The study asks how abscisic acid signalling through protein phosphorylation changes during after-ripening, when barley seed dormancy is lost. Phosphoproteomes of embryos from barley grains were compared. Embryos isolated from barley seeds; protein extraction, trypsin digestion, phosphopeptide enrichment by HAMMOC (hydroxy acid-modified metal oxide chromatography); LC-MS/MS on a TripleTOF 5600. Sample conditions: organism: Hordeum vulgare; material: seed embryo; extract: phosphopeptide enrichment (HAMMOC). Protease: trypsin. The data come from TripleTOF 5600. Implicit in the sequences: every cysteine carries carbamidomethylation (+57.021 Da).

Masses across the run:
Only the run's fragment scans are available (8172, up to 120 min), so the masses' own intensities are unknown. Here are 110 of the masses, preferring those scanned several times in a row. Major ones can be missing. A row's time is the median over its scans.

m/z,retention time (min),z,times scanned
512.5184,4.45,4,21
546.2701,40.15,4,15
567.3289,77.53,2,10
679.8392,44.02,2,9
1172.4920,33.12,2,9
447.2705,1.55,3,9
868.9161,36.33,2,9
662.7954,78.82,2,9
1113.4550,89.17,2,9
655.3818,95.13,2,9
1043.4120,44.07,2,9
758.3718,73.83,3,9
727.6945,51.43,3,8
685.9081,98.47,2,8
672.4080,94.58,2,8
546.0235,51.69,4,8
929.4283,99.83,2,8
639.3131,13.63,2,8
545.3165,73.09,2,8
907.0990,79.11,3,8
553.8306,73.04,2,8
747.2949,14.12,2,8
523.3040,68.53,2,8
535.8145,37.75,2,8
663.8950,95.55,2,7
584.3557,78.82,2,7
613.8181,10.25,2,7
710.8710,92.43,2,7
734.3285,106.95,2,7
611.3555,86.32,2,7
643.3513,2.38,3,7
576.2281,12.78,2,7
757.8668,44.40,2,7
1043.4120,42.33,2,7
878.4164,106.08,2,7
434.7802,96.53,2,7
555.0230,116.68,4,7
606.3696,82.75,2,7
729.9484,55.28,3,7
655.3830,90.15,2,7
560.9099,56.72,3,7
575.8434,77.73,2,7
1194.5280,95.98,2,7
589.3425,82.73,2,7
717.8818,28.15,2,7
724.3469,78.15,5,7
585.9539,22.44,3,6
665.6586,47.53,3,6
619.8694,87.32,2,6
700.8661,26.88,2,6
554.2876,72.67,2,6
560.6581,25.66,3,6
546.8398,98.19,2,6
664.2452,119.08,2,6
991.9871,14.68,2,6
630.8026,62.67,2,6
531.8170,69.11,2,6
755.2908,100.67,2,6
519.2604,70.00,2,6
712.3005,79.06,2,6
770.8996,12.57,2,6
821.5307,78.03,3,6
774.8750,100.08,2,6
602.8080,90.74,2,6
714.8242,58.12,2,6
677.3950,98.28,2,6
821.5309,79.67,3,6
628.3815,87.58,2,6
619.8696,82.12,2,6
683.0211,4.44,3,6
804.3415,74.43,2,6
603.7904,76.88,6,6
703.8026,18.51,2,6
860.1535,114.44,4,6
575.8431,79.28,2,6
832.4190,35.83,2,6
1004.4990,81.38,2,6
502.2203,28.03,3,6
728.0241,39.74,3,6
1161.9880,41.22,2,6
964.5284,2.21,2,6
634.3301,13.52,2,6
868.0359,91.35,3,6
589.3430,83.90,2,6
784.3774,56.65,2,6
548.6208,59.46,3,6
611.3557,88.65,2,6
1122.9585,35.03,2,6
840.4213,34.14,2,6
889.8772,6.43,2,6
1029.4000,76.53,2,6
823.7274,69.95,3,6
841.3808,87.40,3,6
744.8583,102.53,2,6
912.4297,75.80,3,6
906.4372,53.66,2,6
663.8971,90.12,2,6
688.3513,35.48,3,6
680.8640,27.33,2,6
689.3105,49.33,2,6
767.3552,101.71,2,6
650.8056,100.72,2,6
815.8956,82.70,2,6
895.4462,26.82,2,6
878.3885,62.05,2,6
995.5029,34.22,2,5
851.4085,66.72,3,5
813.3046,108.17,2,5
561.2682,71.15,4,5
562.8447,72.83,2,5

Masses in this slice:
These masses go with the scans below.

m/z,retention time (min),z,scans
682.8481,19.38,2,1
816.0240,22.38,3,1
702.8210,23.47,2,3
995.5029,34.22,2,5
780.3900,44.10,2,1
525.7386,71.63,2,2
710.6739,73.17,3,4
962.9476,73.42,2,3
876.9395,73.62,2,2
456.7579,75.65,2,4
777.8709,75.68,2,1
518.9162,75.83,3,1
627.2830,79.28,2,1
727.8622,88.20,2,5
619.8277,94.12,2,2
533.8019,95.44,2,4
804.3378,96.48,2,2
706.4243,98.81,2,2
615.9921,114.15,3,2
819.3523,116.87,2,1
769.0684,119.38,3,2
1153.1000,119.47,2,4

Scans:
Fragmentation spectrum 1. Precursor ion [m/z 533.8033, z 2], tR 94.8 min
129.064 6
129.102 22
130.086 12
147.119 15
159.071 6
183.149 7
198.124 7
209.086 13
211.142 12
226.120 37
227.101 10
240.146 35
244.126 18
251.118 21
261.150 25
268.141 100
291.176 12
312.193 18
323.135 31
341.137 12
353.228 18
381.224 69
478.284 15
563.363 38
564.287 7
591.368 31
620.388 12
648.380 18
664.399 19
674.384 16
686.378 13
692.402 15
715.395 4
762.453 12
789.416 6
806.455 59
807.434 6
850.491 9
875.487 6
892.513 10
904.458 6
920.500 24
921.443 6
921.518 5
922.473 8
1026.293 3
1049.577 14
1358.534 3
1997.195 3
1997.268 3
Leading candidate: (pyro)-QRIPLTNNK (0.99)
Labelled peaks: 268.141 -> b2, 381.224 -> b3, 806.455 -> b7, 240.146 -> a2, 591.368 -> b5, 920.500 -> b8, 129.102 -> y1-H2O, 251.118 -> b2-NH3, 244.126 -> y2-NH3, 312.193 -> internal PLT, 353.228 -> a3, 478.284 -> b4, 692.402 -> b6, 686.378 -> y6, 130.086 -> y1-NH3, 789.416 -> b7-NH3

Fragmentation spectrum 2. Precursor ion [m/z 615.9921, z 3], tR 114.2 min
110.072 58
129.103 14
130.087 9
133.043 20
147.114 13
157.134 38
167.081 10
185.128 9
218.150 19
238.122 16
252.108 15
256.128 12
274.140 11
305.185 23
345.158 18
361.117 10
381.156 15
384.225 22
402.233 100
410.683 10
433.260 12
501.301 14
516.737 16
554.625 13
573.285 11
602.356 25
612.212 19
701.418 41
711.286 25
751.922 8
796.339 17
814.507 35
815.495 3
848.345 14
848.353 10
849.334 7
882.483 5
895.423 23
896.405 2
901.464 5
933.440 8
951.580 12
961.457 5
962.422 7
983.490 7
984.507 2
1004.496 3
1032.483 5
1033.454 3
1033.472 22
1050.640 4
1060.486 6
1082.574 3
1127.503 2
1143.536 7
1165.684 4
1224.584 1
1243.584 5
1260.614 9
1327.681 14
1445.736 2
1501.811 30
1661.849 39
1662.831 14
Leading candidate: ALCAEHNVHLVTVPSAK (0.99)
Labelled peaks: 402.233 -> y4, 110.072 -> immonium H, 701.418 -> y7, 1661.849 -> y15, 157.134 -> a2, 814.507 -> y8, 1501.811 -> y14, 602.356 -> y6, 895.423 -> b8, 305.185 -> y3, 384.225 -> y4-H2O, 133.043 -> immonium C(cam), 218.150 -> y2, 345.158 -> b3, 796.339 -> b7, 516.737 -> b9 2+, 381.156 -> internal EHN, 252.108 -> internal HN, 1327.681 -> b12-H2O, 129.103 -> y1-H2O, 501.301 -> y5, 147.114 -> y1, 554.625 -> y15 3+, 951.580 -> y9, 573.285 -> b10 2+, 361.117 -> internal CAE, 185.128 -> b2, 130.087 -> y1-NH3, 1032.483 -> b9, 1050.640 -> y10

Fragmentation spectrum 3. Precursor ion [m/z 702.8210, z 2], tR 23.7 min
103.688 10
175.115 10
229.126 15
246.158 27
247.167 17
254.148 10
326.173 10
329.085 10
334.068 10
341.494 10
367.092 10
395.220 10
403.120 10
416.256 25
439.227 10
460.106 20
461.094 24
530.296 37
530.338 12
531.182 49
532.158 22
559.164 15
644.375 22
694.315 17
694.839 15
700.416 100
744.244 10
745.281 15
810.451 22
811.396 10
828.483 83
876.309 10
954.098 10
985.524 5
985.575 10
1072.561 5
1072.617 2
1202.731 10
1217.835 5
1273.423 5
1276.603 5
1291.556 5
Leading candidate: no reliable match

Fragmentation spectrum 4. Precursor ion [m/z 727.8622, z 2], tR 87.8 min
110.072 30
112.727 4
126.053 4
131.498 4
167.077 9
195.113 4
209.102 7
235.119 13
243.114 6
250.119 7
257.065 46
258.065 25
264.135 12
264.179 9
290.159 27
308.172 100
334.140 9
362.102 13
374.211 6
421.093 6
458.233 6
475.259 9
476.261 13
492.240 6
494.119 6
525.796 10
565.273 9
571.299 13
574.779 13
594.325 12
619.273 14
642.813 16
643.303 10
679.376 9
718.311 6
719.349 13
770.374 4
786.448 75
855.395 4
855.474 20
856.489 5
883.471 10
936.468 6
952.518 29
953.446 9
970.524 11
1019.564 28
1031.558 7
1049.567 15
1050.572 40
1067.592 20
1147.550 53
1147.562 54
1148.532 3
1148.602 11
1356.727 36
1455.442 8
Leading candidate: VAHPPS(ph)PTLTAQR (0.99)
Labelled peaks: 308.172 -> b3, 786.448 -> y7, 1147.550 -> y10, 110.072 -> immonium H, 952.518 -> y9-H3PO4, 290.159 -> b3-H2O, 855.474 -> y8-H3PO4, 642.813 -> y11 2+, 1049.567 -> y10-H3PO4, 719.349 -> precursor-NH3 2+, 235.119 -> internal HP, 571.299 -> b6-H3PO4, 475.259 -> y4, 953.446 -> y8, 565.273 -> y10-H2O 2+, 209.102 -> internal AH, 374.211 -> y3, 458.233 -> y4-NH3, 195.113 -> internal PP

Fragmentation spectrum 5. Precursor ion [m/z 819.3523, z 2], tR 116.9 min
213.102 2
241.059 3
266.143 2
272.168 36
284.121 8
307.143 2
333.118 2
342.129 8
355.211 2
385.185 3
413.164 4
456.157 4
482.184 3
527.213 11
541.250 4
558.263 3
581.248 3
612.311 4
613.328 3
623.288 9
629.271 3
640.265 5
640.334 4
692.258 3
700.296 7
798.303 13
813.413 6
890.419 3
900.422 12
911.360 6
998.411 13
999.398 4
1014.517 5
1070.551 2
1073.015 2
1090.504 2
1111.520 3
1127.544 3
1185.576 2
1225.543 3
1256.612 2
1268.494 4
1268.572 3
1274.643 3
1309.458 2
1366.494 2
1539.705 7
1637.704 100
Leading candidate: APDENISLGCQT(ph)PR (0.99)
Labelled peaks: 1637.704 -> precursor, 272.168 -> y2, 998.411 -> y8, 798.303 -> y6, 900.422 -> y8-H3PO4, 527.213 -> b5, 342.129 -> internal PDE, 284.121 -> b3, 813.413 -> y7-H3PO4, 413.164 -> b4, 1268.572 -> b12-H3PO4, 581.248 -> y4, 1127.544 -> y10-H3PO4, 1225.543 -> y10, 355.211 -> y3-H3PO4, 1256.612 -> y11-H3PO4

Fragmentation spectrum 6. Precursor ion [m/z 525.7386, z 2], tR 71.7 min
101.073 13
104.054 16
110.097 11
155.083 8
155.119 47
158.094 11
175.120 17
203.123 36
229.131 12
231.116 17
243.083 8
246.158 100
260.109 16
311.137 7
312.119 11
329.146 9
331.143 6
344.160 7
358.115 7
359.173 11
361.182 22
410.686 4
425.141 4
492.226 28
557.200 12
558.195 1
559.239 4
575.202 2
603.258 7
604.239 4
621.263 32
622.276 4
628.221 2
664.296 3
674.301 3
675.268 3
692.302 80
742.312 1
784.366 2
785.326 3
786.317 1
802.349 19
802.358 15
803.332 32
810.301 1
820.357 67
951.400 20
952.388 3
Leading candidate: VMQAEMDAR (0.99)
Labelled peaks: 246.158 -> y2, 692.302 -> y6, 820.357 -> y7, 203.123 -> a2, 803.332 -> y7-NH3, 621.263 -> y5, 492.226 -> y4, 361.182 -> y3, 951.400 -> y8, 802.349 -> y7-H2O, 175.120 -> y1, 231.116 -> b2, 104.054 -> immonium M, 229.131 -> y2-NH3, 158.094 -> y1-NH3, 359.173 -> b3, 329.146 -> internal QAE, 603.258 -> y5-H2O, 311.137 -> y5 2+, 344.160 -> y3-NH3, 331.143 -> internal MQA, 604.239 -> y5-NH3, 410.686 -> y7 2+, 674.301 -> y6-H2O, 675.268 -> y6-NH3

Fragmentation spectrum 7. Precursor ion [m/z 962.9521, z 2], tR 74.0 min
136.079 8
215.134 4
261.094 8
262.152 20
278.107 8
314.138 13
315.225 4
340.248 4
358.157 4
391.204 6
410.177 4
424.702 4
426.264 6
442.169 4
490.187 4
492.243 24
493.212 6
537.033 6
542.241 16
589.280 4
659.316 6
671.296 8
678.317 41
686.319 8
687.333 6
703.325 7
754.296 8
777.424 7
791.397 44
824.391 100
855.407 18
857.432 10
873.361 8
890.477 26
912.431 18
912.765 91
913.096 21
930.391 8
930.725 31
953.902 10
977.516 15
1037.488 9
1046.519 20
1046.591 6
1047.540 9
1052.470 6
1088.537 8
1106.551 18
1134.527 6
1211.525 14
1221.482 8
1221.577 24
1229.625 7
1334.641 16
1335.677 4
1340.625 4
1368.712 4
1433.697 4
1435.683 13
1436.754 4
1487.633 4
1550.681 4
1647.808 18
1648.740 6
Leading candidate: YNPDTLDESVLWTESR (0.99)
Labelled peaks: 824.391 -> y14 2+, 791.397 -> y6, 678.317 -> y5, 890.477 -> y7, 492.243 -> y4, 1221.577 -> y10, 262.152 -> y2, 1106.551 -> y9, 1647.808 -> y14, 1334.641 -> y11, 977.516 -> y8, 314.138 -> internal PDT, 1435.683 -> y12, 930.391 -> b8-H2O, 686.319 -> b6-H2O, 1088.537 -> y9-H2O, 659.316 -> y11-NH3 2+, 490.187 -> b4

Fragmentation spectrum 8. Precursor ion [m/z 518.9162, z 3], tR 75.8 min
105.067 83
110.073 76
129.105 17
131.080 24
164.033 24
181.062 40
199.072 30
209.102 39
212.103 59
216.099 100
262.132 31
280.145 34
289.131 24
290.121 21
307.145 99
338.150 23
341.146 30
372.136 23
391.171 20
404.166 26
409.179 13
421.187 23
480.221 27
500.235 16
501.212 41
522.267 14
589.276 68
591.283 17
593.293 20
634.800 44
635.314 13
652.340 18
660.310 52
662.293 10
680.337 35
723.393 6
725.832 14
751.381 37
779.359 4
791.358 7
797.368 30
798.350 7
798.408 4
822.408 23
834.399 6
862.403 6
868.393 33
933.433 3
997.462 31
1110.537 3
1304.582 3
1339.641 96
Leading candidate: SQASALEAHAAPNCK (0.99)
Labelled peaks: 216.099 -> b2, 307.145 -> y2, 1339.641 -> y13, 110.073 -> immonium H, 589.276 -> y5, 212.103 -> internal PN, 660.310 -> y6, 634.800 -> y12 2+, 501.212 -> y4-NH3, 209.102 -> internal AH, 868.393 -> y8, 997.462 -> y9, 797.368 -> y7, 199.072 -> b2-NH3, 404.166 -> y3-NH3, 289.131 -> y2-H2O, 421.187 -> y3, 372.136 -> internal PNC, 290.121 -> y2-NH3, 591.283 -> y11 2+, 725.832 -> y14-NH3 2+, 409.179 -> internal EAHA, 1110.537 -> y10

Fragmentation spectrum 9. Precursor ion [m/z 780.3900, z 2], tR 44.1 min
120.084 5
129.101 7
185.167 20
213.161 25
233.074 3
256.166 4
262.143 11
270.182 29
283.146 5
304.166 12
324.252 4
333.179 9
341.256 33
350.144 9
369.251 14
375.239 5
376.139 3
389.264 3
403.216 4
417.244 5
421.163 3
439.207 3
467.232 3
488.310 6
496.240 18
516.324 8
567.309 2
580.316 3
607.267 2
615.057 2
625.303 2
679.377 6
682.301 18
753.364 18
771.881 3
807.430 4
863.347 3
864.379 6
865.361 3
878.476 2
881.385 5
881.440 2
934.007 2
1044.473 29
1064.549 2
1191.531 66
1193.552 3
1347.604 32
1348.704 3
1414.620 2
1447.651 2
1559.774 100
Leading candidate: IVGVFYQAGEYADK (0.99)
Labelled peaks: 1559.774 -> precursor, 1191.531 -> y10, 341.256 -> a4, 1347.604 -> y12, 1044.473 -> y9, 270.182 -> b3, 213.161 -> b2, 185.167 -> a2, 496.240 -> y4, 682.301 -> y6, 369.251 -> b4, 304.166 -> internal GVF, 262.143 -> y2, 333.179 -> y3, 516.324 -> b5, 864.379 -> y8-NH3, 679.377 -> b6, 881.385 -> y8, 256.166 -> internal VGV, 807.430 -> b7, 467.232 -> internal GVFY, 771.881 -> precursor-NH3 2+, 607.267 -> y5-H2O, 878.476 -> b8, 1064.549 -> b10

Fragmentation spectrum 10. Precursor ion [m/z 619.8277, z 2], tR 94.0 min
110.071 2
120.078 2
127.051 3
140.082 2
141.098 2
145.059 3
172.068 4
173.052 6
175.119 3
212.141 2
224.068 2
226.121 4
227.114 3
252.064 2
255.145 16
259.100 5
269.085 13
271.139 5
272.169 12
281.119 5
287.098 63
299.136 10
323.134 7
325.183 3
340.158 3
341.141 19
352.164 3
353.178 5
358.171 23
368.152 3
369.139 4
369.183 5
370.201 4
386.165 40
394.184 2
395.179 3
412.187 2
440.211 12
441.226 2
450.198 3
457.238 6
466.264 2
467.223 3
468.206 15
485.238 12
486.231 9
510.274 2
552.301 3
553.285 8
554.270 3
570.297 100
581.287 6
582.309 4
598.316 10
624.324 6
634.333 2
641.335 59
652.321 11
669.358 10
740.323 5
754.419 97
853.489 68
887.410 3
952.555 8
Leading candidate: DGNVVLAPSNPR (0.99)
Labelled peaks: 570.297 -> y5, 754.419 -> y7, 853.489 -> y8, 287.098 -> b3, 641.335 -> y6, 386.165 -> b4, 358.171 -> a4, 255.145 -> y2-NH3, 468.206 -> b5-NH3, 269.085 -> b3-H2O, 272.169 -> y2, 485.238 -> b5, 652.321 -> b7-NH3, 299.136 -> internal PSN, 669.358 -> b7, 598.316 -> b6, 952.555 -> y9, 581.287 -> b6-NH3, 173.052 -> b2, 457.238 -> a5, 271.139 -> internal GNV, 259.100 -> a3, 369.183 -> y3-NH3, 369.139 -> b4-NH3, 145.059 -> a2, 467.223 -> b5-H2O, 368.152 -> b4-H2O, 175.119 -> y1

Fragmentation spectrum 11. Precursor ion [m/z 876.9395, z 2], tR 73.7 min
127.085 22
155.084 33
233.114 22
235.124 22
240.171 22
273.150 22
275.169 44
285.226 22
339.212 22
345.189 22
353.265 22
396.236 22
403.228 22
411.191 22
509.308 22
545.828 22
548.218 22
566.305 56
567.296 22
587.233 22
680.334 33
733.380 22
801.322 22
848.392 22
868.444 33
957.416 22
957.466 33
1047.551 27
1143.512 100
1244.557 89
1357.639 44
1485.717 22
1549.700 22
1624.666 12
Leading candidate: GPLQLTWNYNYGAAGK (0.98)
Labelled peaks: 1143.512 -> y10, 1244.557 -> y11, 275.169 -> y3, 1357.639 -> y12, 155.084 -> b2, 680.334 -> y7, 127.085 -> a2, 240.171 -> a3, 403.228 -> y5, 509.308 -> b5, 1485.717 -> y13

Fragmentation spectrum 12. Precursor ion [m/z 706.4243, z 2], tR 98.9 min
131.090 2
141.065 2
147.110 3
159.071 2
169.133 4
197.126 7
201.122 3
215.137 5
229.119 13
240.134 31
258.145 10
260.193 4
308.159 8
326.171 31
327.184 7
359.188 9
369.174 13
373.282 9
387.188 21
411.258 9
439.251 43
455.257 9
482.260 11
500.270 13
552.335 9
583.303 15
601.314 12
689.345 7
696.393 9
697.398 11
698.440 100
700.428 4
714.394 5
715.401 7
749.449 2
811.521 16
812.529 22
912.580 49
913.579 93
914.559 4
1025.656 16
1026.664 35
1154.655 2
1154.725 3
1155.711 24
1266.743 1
Leading candidate: GTVEITIPVELIK (0.99)
Labelled peaks: 698.440 -> y6, 912.580 -> y8, 439.251 -> internal IPVE, 240.134 -> b3-H2O, 326.171 -> internal PVE, 387.188 -> b4, 811.521 -> y7, 1025.656 -> y9, 583.303 -> b6-H2O, 229.119 -> internal VE, 500.270 -> b5, 369.174 -> b4-H2O, 601.314 -> b6, 482.260 -> b5-H2O, 258.145 -> b3, 696.393 -> b7-H2O, 411.258 -> internal TIPV, 359.188 -> a4, 552.335 -> internal PVELI, 373.282 -> y3, 308.159 -> internal PVE-H2O, 197.126 -> internal PV, 714.394 -> b7, 215.137 -> internal IT, 169.133 -> internal PV-CO, 260.193 -> y2, 1154.725 -> y10, 201.122 -> internal TV, 141.065 -> b2-H2O

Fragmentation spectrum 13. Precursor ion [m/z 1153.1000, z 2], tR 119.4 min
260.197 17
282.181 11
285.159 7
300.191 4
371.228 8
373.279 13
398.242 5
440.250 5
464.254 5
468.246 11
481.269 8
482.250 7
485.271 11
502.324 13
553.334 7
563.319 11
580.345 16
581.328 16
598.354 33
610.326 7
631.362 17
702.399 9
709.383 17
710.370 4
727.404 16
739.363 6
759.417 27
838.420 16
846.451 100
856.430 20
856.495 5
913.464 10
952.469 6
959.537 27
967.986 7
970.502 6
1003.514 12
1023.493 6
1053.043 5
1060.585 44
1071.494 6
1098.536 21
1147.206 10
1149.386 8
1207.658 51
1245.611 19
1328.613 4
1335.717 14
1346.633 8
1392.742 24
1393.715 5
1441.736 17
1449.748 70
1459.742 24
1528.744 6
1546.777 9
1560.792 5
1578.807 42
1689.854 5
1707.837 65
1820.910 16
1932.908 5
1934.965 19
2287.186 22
Leading candidate: VTVANIEEGGQFTISGAEEILK (0.99)
Labelled peaks: 846.451 -> y8, 1449.748 -> y14, 1707.837 -> y16, 1207.658 -> y11, 1060.585 -> y10, 1578.807 -> y15, 598.354 -> b6, 959.537 -> y9, 759.417 -> y7, 1459.742 -> b14, 1392.742 -> y13, 1098.536 -> b11, 856.430 -> b8, 1934.965 -> y18, 1245.611 -> b12, 1441.736 -> b14-H2O, 631.362 -> y5, 709.383 -> b7-H2O, 260.197 -> y2, 727.404 -> b7, 1820.910 -> y17, 581.328 -> b6-NH3, 838.420 -> b8-H2O, 580.345 -> b6-H2O, 1335.717 -> y12, 502.324 -> y4, 373.279 -> y3, 1003.514 -> y19 2+, 468.246 -> b5-NH3, 282.181 -> b3-H2O, 485.271 -> b5, 913.464 -> b9, 1546.777 -> b15, 702.399 -> y6, 1346.633 -> b13, 371.228 -> b4, 967.986 -> y18 2+, 952.469 -> b10-H2O, 1528.744 -> b15-H2O, 970.502 -> b10, 1932.908 -> b19, 1053.043 -> y20 2+, 1689.854 -> y16-H2O, 1560.792 -> y15-H2O, 710.370 -> b7-NH3, 300.191 -> b3

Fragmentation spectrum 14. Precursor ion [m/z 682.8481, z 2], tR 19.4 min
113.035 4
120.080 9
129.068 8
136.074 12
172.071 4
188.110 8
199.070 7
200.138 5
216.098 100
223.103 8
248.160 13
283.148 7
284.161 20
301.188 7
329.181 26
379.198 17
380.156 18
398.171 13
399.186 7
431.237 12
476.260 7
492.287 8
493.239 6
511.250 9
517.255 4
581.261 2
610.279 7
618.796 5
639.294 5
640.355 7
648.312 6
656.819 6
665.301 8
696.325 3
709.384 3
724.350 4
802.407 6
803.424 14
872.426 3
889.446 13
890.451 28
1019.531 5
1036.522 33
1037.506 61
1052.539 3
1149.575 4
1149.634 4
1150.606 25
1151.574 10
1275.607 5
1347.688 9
Leading candidate: TNIFSYFLMTK (0.99)
Labelled peaks: 216.098 -> b2, 1036.522 -> y8, 329.181 -> b3, 379.198 -> y3, 398.171 -> internal FSY, 248.160 -> y2, 889.446 -> y7, 136.074 -> immonium Y, 511.250 -> internal IFSY, 120.080 -> immonium F, 492.287 -> y4, 301.188 -> a3, 199.070 -> b2-NH3, 802.407 -> y6, 872.426 -> y7-NH3

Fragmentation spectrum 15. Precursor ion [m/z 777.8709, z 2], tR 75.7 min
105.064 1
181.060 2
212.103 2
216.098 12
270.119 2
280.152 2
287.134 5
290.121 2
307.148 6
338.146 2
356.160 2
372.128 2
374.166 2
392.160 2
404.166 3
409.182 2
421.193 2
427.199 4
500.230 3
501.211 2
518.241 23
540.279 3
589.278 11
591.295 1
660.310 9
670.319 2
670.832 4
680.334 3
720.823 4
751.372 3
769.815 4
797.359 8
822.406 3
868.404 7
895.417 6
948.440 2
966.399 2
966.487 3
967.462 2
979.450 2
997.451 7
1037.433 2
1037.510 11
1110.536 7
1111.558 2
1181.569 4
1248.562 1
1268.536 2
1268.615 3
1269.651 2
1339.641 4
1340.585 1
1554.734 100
Same neutral mass as scan 8, in a different charge state and at about the same time. Shared peaks include that scan's y5, y6, y7, y8, y9, y10, y11 2+ and y13.
Leading candidate: SQASALEAHAAPNCK (0.99)
Labelled peaks: 1554.734 -> precursor, 518.241 -> y4, 216.098 -> b2, 1037.510 -> b11, 589.278 -> y5, 660.310 -> y6, 797.359 -> y7, 1110.536 -> y10, 868.404 -> y8, 997.451 -> y9, 307.148 -> y2, 895.417 -> b9, 287.134 -> b3, 1181.569 -> y11, 1339.641 -> y13, 427.199 -> b5-H2O, 1268.615 -> y12, 540.279 -> b6-H2O, 404.166 -> y3-NH3, 500.230 -> y4-H2O, 409.182 -> internal EAHA, 421.193 -> y3, 501.211 -> y4-NH3, 670.319 -> y13 2+, 356.160 -> b4-H2O, 374.166 -> b4, 948.440 -> b10-H2O, 212.103 -> internal PN, 290.121 -> y2-NH3, 338.146 -> internal EAH, 979.450 -> y9-H2O, 591.295 -> y11 2+

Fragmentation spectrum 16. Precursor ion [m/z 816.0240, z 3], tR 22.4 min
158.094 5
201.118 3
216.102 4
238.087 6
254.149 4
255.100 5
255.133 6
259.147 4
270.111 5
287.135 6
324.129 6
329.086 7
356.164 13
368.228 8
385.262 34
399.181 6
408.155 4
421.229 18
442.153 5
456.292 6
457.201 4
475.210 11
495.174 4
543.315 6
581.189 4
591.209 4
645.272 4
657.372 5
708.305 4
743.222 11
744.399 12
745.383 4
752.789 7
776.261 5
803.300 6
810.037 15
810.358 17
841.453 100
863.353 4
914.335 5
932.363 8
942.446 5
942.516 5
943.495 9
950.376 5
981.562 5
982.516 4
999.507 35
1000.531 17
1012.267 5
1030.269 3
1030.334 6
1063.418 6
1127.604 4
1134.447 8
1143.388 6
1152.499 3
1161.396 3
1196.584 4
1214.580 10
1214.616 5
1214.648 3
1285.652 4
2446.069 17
Leading candidate: NAS(ph)TSSDMSSLASQGTPSNSAPLR (0.35) or NAST(ph)SSDMSSLASQGTPSNSAPLR (0.20) or NASTS(ph)SDMSSLASQGTPSNSAPLR (0.15) or NASTSS(ph)DMSSLASQGTPSNSAPLR (0.15)
The peaks do not settle the modification site.
Labelled peaks for the leading candidate: 841.453 -> y8, 999.507 -> y10, 385.262 -> y3, 421.229 -> y8 2+, 2446.069 -> precursor, 810.358 -> precursor-NH3 3+, 744.399 -> y7, 743.222 -> b7, 368.228 -> y3-NH3, 1030.334 -> b10-H2O, 1143.388 -> b11-H2O, 543.315 -> y5, 1063.418 -> b11-H3PO4, 287.135 -> internal ASQ, 456.292 -> y4, 1214.616 -> y12, 942.516 -> y9, 158.094 -> a2, 657.372 -> y6, 1285.652 -> y13, 457.201 -> internal PSNSA, 1196.584 -> y12-H2O, 1161.396 -> b11

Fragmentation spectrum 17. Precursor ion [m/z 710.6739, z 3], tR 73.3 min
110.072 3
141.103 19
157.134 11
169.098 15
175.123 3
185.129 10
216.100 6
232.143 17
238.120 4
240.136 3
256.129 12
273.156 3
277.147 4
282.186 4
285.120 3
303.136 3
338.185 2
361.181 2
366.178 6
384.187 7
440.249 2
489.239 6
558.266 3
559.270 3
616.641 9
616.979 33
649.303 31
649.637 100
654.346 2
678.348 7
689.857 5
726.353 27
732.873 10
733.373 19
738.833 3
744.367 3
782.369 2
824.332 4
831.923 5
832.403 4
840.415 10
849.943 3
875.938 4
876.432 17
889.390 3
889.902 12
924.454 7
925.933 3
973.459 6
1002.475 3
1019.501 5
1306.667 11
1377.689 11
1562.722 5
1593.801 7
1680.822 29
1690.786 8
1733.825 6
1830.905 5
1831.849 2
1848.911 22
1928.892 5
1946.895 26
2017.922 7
Leading candidate: IAPASQSASSLHRPAS(ph)QEGR (0.98)
Labelled peaks: 649.303 -> y18 3+, 726.353 -> y7-H3PO4, 876.432 -> b17-H2O 2+, 232.143 -> y2, 256.129 -> internal PAS, 157.134 -> a2, 1306.667 -> b13, 1377.689 -> y13-H3PO4, 840.415 -> y16-H3PO4 2+, 732.873 -> y14-H3PO4 2+, 185.129 -> b2, 1690.786 -> y15, 384.187 -> internal PASQ, 924.454 -> y18-H3PO4 2+, 973.459 -> y18 2+, 489.239 -> y4, 1928.892 -> y18-NH3, 1019.501 -> y9-H3PO4, 1562.722 -> y14, 875.938 -> y17-H3PO4 2+, 824.332 -> y7, 282.186 -> b3, 238.120 -> internal PAS-H2O, 240.136 -> internal APA, 558.266 -> y5-H3PO4, 110.072 -> immonium H, 889.390 -> y16 2+, 361.181 -> y3, 338.185 -> internal SLH, 440.249 -> b5

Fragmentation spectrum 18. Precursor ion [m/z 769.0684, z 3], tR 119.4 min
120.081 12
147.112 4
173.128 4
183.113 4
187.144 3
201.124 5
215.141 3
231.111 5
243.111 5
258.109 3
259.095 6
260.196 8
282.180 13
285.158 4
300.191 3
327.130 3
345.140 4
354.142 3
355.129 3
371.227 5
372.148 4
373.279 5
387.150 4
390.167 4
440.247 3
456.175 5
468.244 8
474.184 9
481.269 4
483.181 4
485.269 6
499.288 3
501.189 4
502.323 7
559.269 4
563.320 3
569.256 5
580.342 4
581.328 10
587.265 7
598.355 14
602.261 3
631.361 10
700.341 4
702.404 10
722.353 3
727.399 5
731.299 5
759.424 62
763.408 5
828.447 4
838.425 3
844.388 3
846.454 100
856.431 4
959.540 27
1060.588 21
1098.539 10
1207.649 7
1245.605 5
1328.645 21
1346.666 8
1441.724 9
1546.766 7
Same neutral mass as scan 13, in a different charge state and at about the same time. Shared peaks include scan 13's y4, y5, y6, y7, y8, y9, y10 and y11.
Leading candidate: VTVANIEEGGQFTISGAEEILK (0.99)
Labelled peaks: 846.454 -> y8, 759.424 -> y7, 959.540 -> y9, 1060.588 -> y10, 1328.645 -> b13-H2O, 598.355 -> b6, 282.180 -> b3-H2O, 120.081 -> immonium F, 1098.539 -> b11, 702.404 -> y6, 581.328 -> b6-NH3, 631.361 -> y5, 1441.724 -> b14-H2O, 260.196 -> y2, 468.244 -> b5-NH3, 1346.666 -> b13, 1207.649 -> y11, 1546.766 -> b15, 502.323 -> y4, 485.269 -> b5, 727.399 -> b7, 201.124 -> b2, 1245.605 -> b12, 371.227 -> b4, 373.279 -> y3, 372.148 -> internal EGGQ, 387.150 -> internal GAEE, 183.113 -> b2-H2O, 580.342 -> b6-H2O, 147.112 -> y1, 828.447 -> y8-H2O, 856.431 -> b8, 345.140 -> internal SGAE, 173.128 -> a2, 838.425 -> b8-H2O, 187.144 -> y3 2+, 300.191 -> b3, 258.109 -> internal GAE

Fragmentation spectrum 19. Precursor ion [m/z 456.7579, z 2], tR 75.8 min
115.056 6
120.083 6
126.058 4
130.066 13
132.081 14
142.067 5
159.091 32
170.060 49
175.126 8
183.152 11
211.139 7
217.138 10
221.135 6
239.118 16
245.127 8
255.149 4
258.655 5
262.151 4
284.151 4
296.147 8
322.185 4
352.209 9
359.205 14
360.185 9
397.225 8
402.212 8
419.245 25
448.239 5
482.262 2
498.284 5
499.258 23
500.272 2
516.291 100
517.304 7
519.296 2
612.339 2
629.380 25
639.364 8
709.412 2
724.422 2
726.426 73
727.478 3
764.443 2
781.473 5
Leading candidate: WPLPPFR (0.99)
Labelled peaks: 516.291 -> y4, 726.426 -> y6, 159.091 -> immonium W, 629.380 -> y5, 419.245 -> y3, 499.258 -> y4-NH3, 402.212 -> y3-NH3, 397.225 -> b3, 245.127 -> internal PF, 120.083 -> immonium F, 448.239 -> precursor-NH3 2+, 498.284 -> y4-H2O, 322.185 -> y2, 612.339 -> y5-NH3, 709.412 -> y6-NH3

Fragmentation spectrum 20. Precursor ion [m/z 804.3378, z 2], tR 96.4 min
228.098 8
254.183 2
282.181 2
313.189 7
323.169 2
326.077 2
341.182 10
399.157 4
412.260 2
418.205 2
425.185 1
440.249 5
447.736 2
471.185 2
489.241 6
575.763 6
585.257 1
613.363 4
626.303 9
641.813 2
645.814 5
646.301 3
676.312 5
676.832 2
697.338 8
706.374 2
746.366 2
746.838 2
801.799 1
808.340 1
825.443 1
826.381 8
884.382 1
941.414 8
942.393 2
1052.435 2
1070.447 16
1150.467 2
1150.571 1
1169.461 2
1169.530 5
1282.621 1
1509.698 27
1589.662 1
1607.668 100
Leading candidate: TGS(ph)LVEDEAHANER (0.95)
Labelled peaks: 1607.668 -> precursor, 1070.447 -> y9, 341.182 -> b4-H3PO4, 626.303 -> y5, 697.338 -> y6, 228.098 -> b3-H3PO4, 941.414 -> y8, 826.381 -> y7, 489.241 -> y4, 676.312 -> y12-H3PO4 2+, 1169.530 -> y10, 440.249 -> b5-H3PO4, 418.205 -> y3, 1052.435 -> y9-H2O, 326.077 -> b3, 641.813 -> y11 2+, 1282.621 -> y11, 585.257 -> y10 2+

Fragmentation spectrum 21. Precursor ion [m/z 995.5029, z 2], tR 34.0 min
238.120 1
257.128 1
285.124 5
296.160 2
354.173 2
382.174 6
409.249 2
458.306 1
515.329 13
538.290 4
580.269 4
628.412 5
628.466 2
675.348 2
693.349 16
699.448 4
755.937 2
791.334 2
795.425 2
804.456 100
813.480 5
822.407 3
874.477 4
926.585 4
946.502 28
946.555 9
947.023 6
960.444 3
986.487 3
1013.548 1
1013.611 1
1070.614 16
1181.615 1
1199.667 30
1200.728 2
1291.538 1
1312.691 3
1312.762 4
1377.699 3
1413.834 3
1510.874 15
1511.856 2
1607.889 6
Leading candidate: SGS(ph)APPTIEGSLNAIGGLLR (0.60) or S(ph)GSAPPTIEGSLNAIGGLLR (0.35)
The peaks do not settle the modification site.
Labelled peaks for the leading candidate: 804.456 -> y16 2+, 1199.667 -> y12, 946.502 -> precursor-H3PO4 2+, 693.349 -> b8-H3PO4, 1070.614 -> y11, 1510.874 -> y15, 515.329 -> y5, 1607.889 -> y16, 382.174 -> b5-H3PO4, 813.480 -> y8, 628.412 -> y6, 285.124 -> b4-H3PO4, 580.269 -> b7-H3PO4, 1312.762 -> y13, 874.477 -> y18-H3PO4 2+, 926.585 -> y9, 699.448 -> y7, 1377.699 -> b15-H3PO4, 822.407 -> b9-H3PO4, 986.487 -> precursor-H2O 2+, 1413.834 -> y14, 755.937 -> y15 2+, 296.160 -> internal PPT, 791.334 -> b8, 458.306 -> y4, 1013.611 -> y10, 1291.538 -> b13

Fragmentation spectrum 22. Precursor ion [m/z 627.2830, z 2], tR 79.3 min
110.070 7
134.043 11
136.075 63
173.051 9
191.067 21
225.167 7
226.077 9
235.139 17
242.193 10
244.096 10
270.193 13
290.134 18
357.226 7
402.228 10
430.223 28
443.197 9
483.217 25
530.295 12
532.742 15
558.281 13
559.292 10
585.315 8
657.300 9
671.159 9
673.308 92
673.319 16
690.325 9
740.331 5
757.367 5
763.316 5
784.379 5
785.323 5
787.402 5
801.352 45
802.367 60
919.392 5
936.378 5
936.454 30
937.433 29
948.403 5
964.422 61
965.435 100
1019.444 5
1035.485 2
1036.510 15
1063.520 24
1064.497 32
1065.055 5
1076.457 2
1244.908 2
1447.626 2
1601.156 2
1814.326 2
Leading candidate: RICQDQYVGD (0.99)
Labelled peaks: 673.308 -> b5, 136.075 -> immonium Y, 964.422 -> b7, 801.352 -> b6, 430.223 -> b3, 191.067 -> y2, 290.134 -> y3, 558.281 -> b4, 270.193 -> b2, 134.043 -> y1, 242.193 -> a2, 402.228 -> a3

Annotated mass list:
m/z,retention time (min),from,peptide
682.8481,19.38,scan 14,TNIFSYFLMTK
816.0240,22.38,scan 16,NAS(ph)TSSDMSSLASQGTPSNSAPLR (site uncertain)
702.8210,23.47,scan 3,unlabelled
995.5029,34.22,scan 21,SGS(ph)APPTIEGSLNAIGGLLR (site uncertain)
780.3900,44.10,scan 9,IVGVFYQAGEYADK
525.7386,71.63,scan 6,VMQAEMDAR
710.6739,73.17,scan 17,IAPASQSASSLHRPAS(ph)QEGR
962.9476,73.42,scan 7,YNPDTLDESVLWTESR
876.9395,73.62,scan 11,GPLQLTWNYNYGAAGK
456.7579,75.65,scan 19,WPLPPFR
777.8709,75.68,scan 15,SQASALEAHAAPNCK
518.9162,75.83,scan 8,SQASALEAHAAPNCK
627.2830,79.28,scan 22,RICQDQYVGD
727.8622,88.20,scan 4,VAHPPS(ph)PTLTAQR
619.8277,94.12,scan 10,DGNVVLAPSNPR
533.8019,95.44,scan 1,(pyro)-QRIPLTNNK
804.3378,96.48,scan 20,TGS(ph)LVEDEAHANER
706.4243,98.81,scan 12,GTVEITIPVELIK
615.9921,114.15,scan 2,ALCAEHNVHLVTVPSAK
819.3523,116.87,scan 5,APDENISLGCQT(ph)PR
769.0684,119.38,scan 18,VTVANIEEGGQFTISGAEEILK
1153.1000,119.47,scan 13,VTVANIEEGGQFTISGAEEILK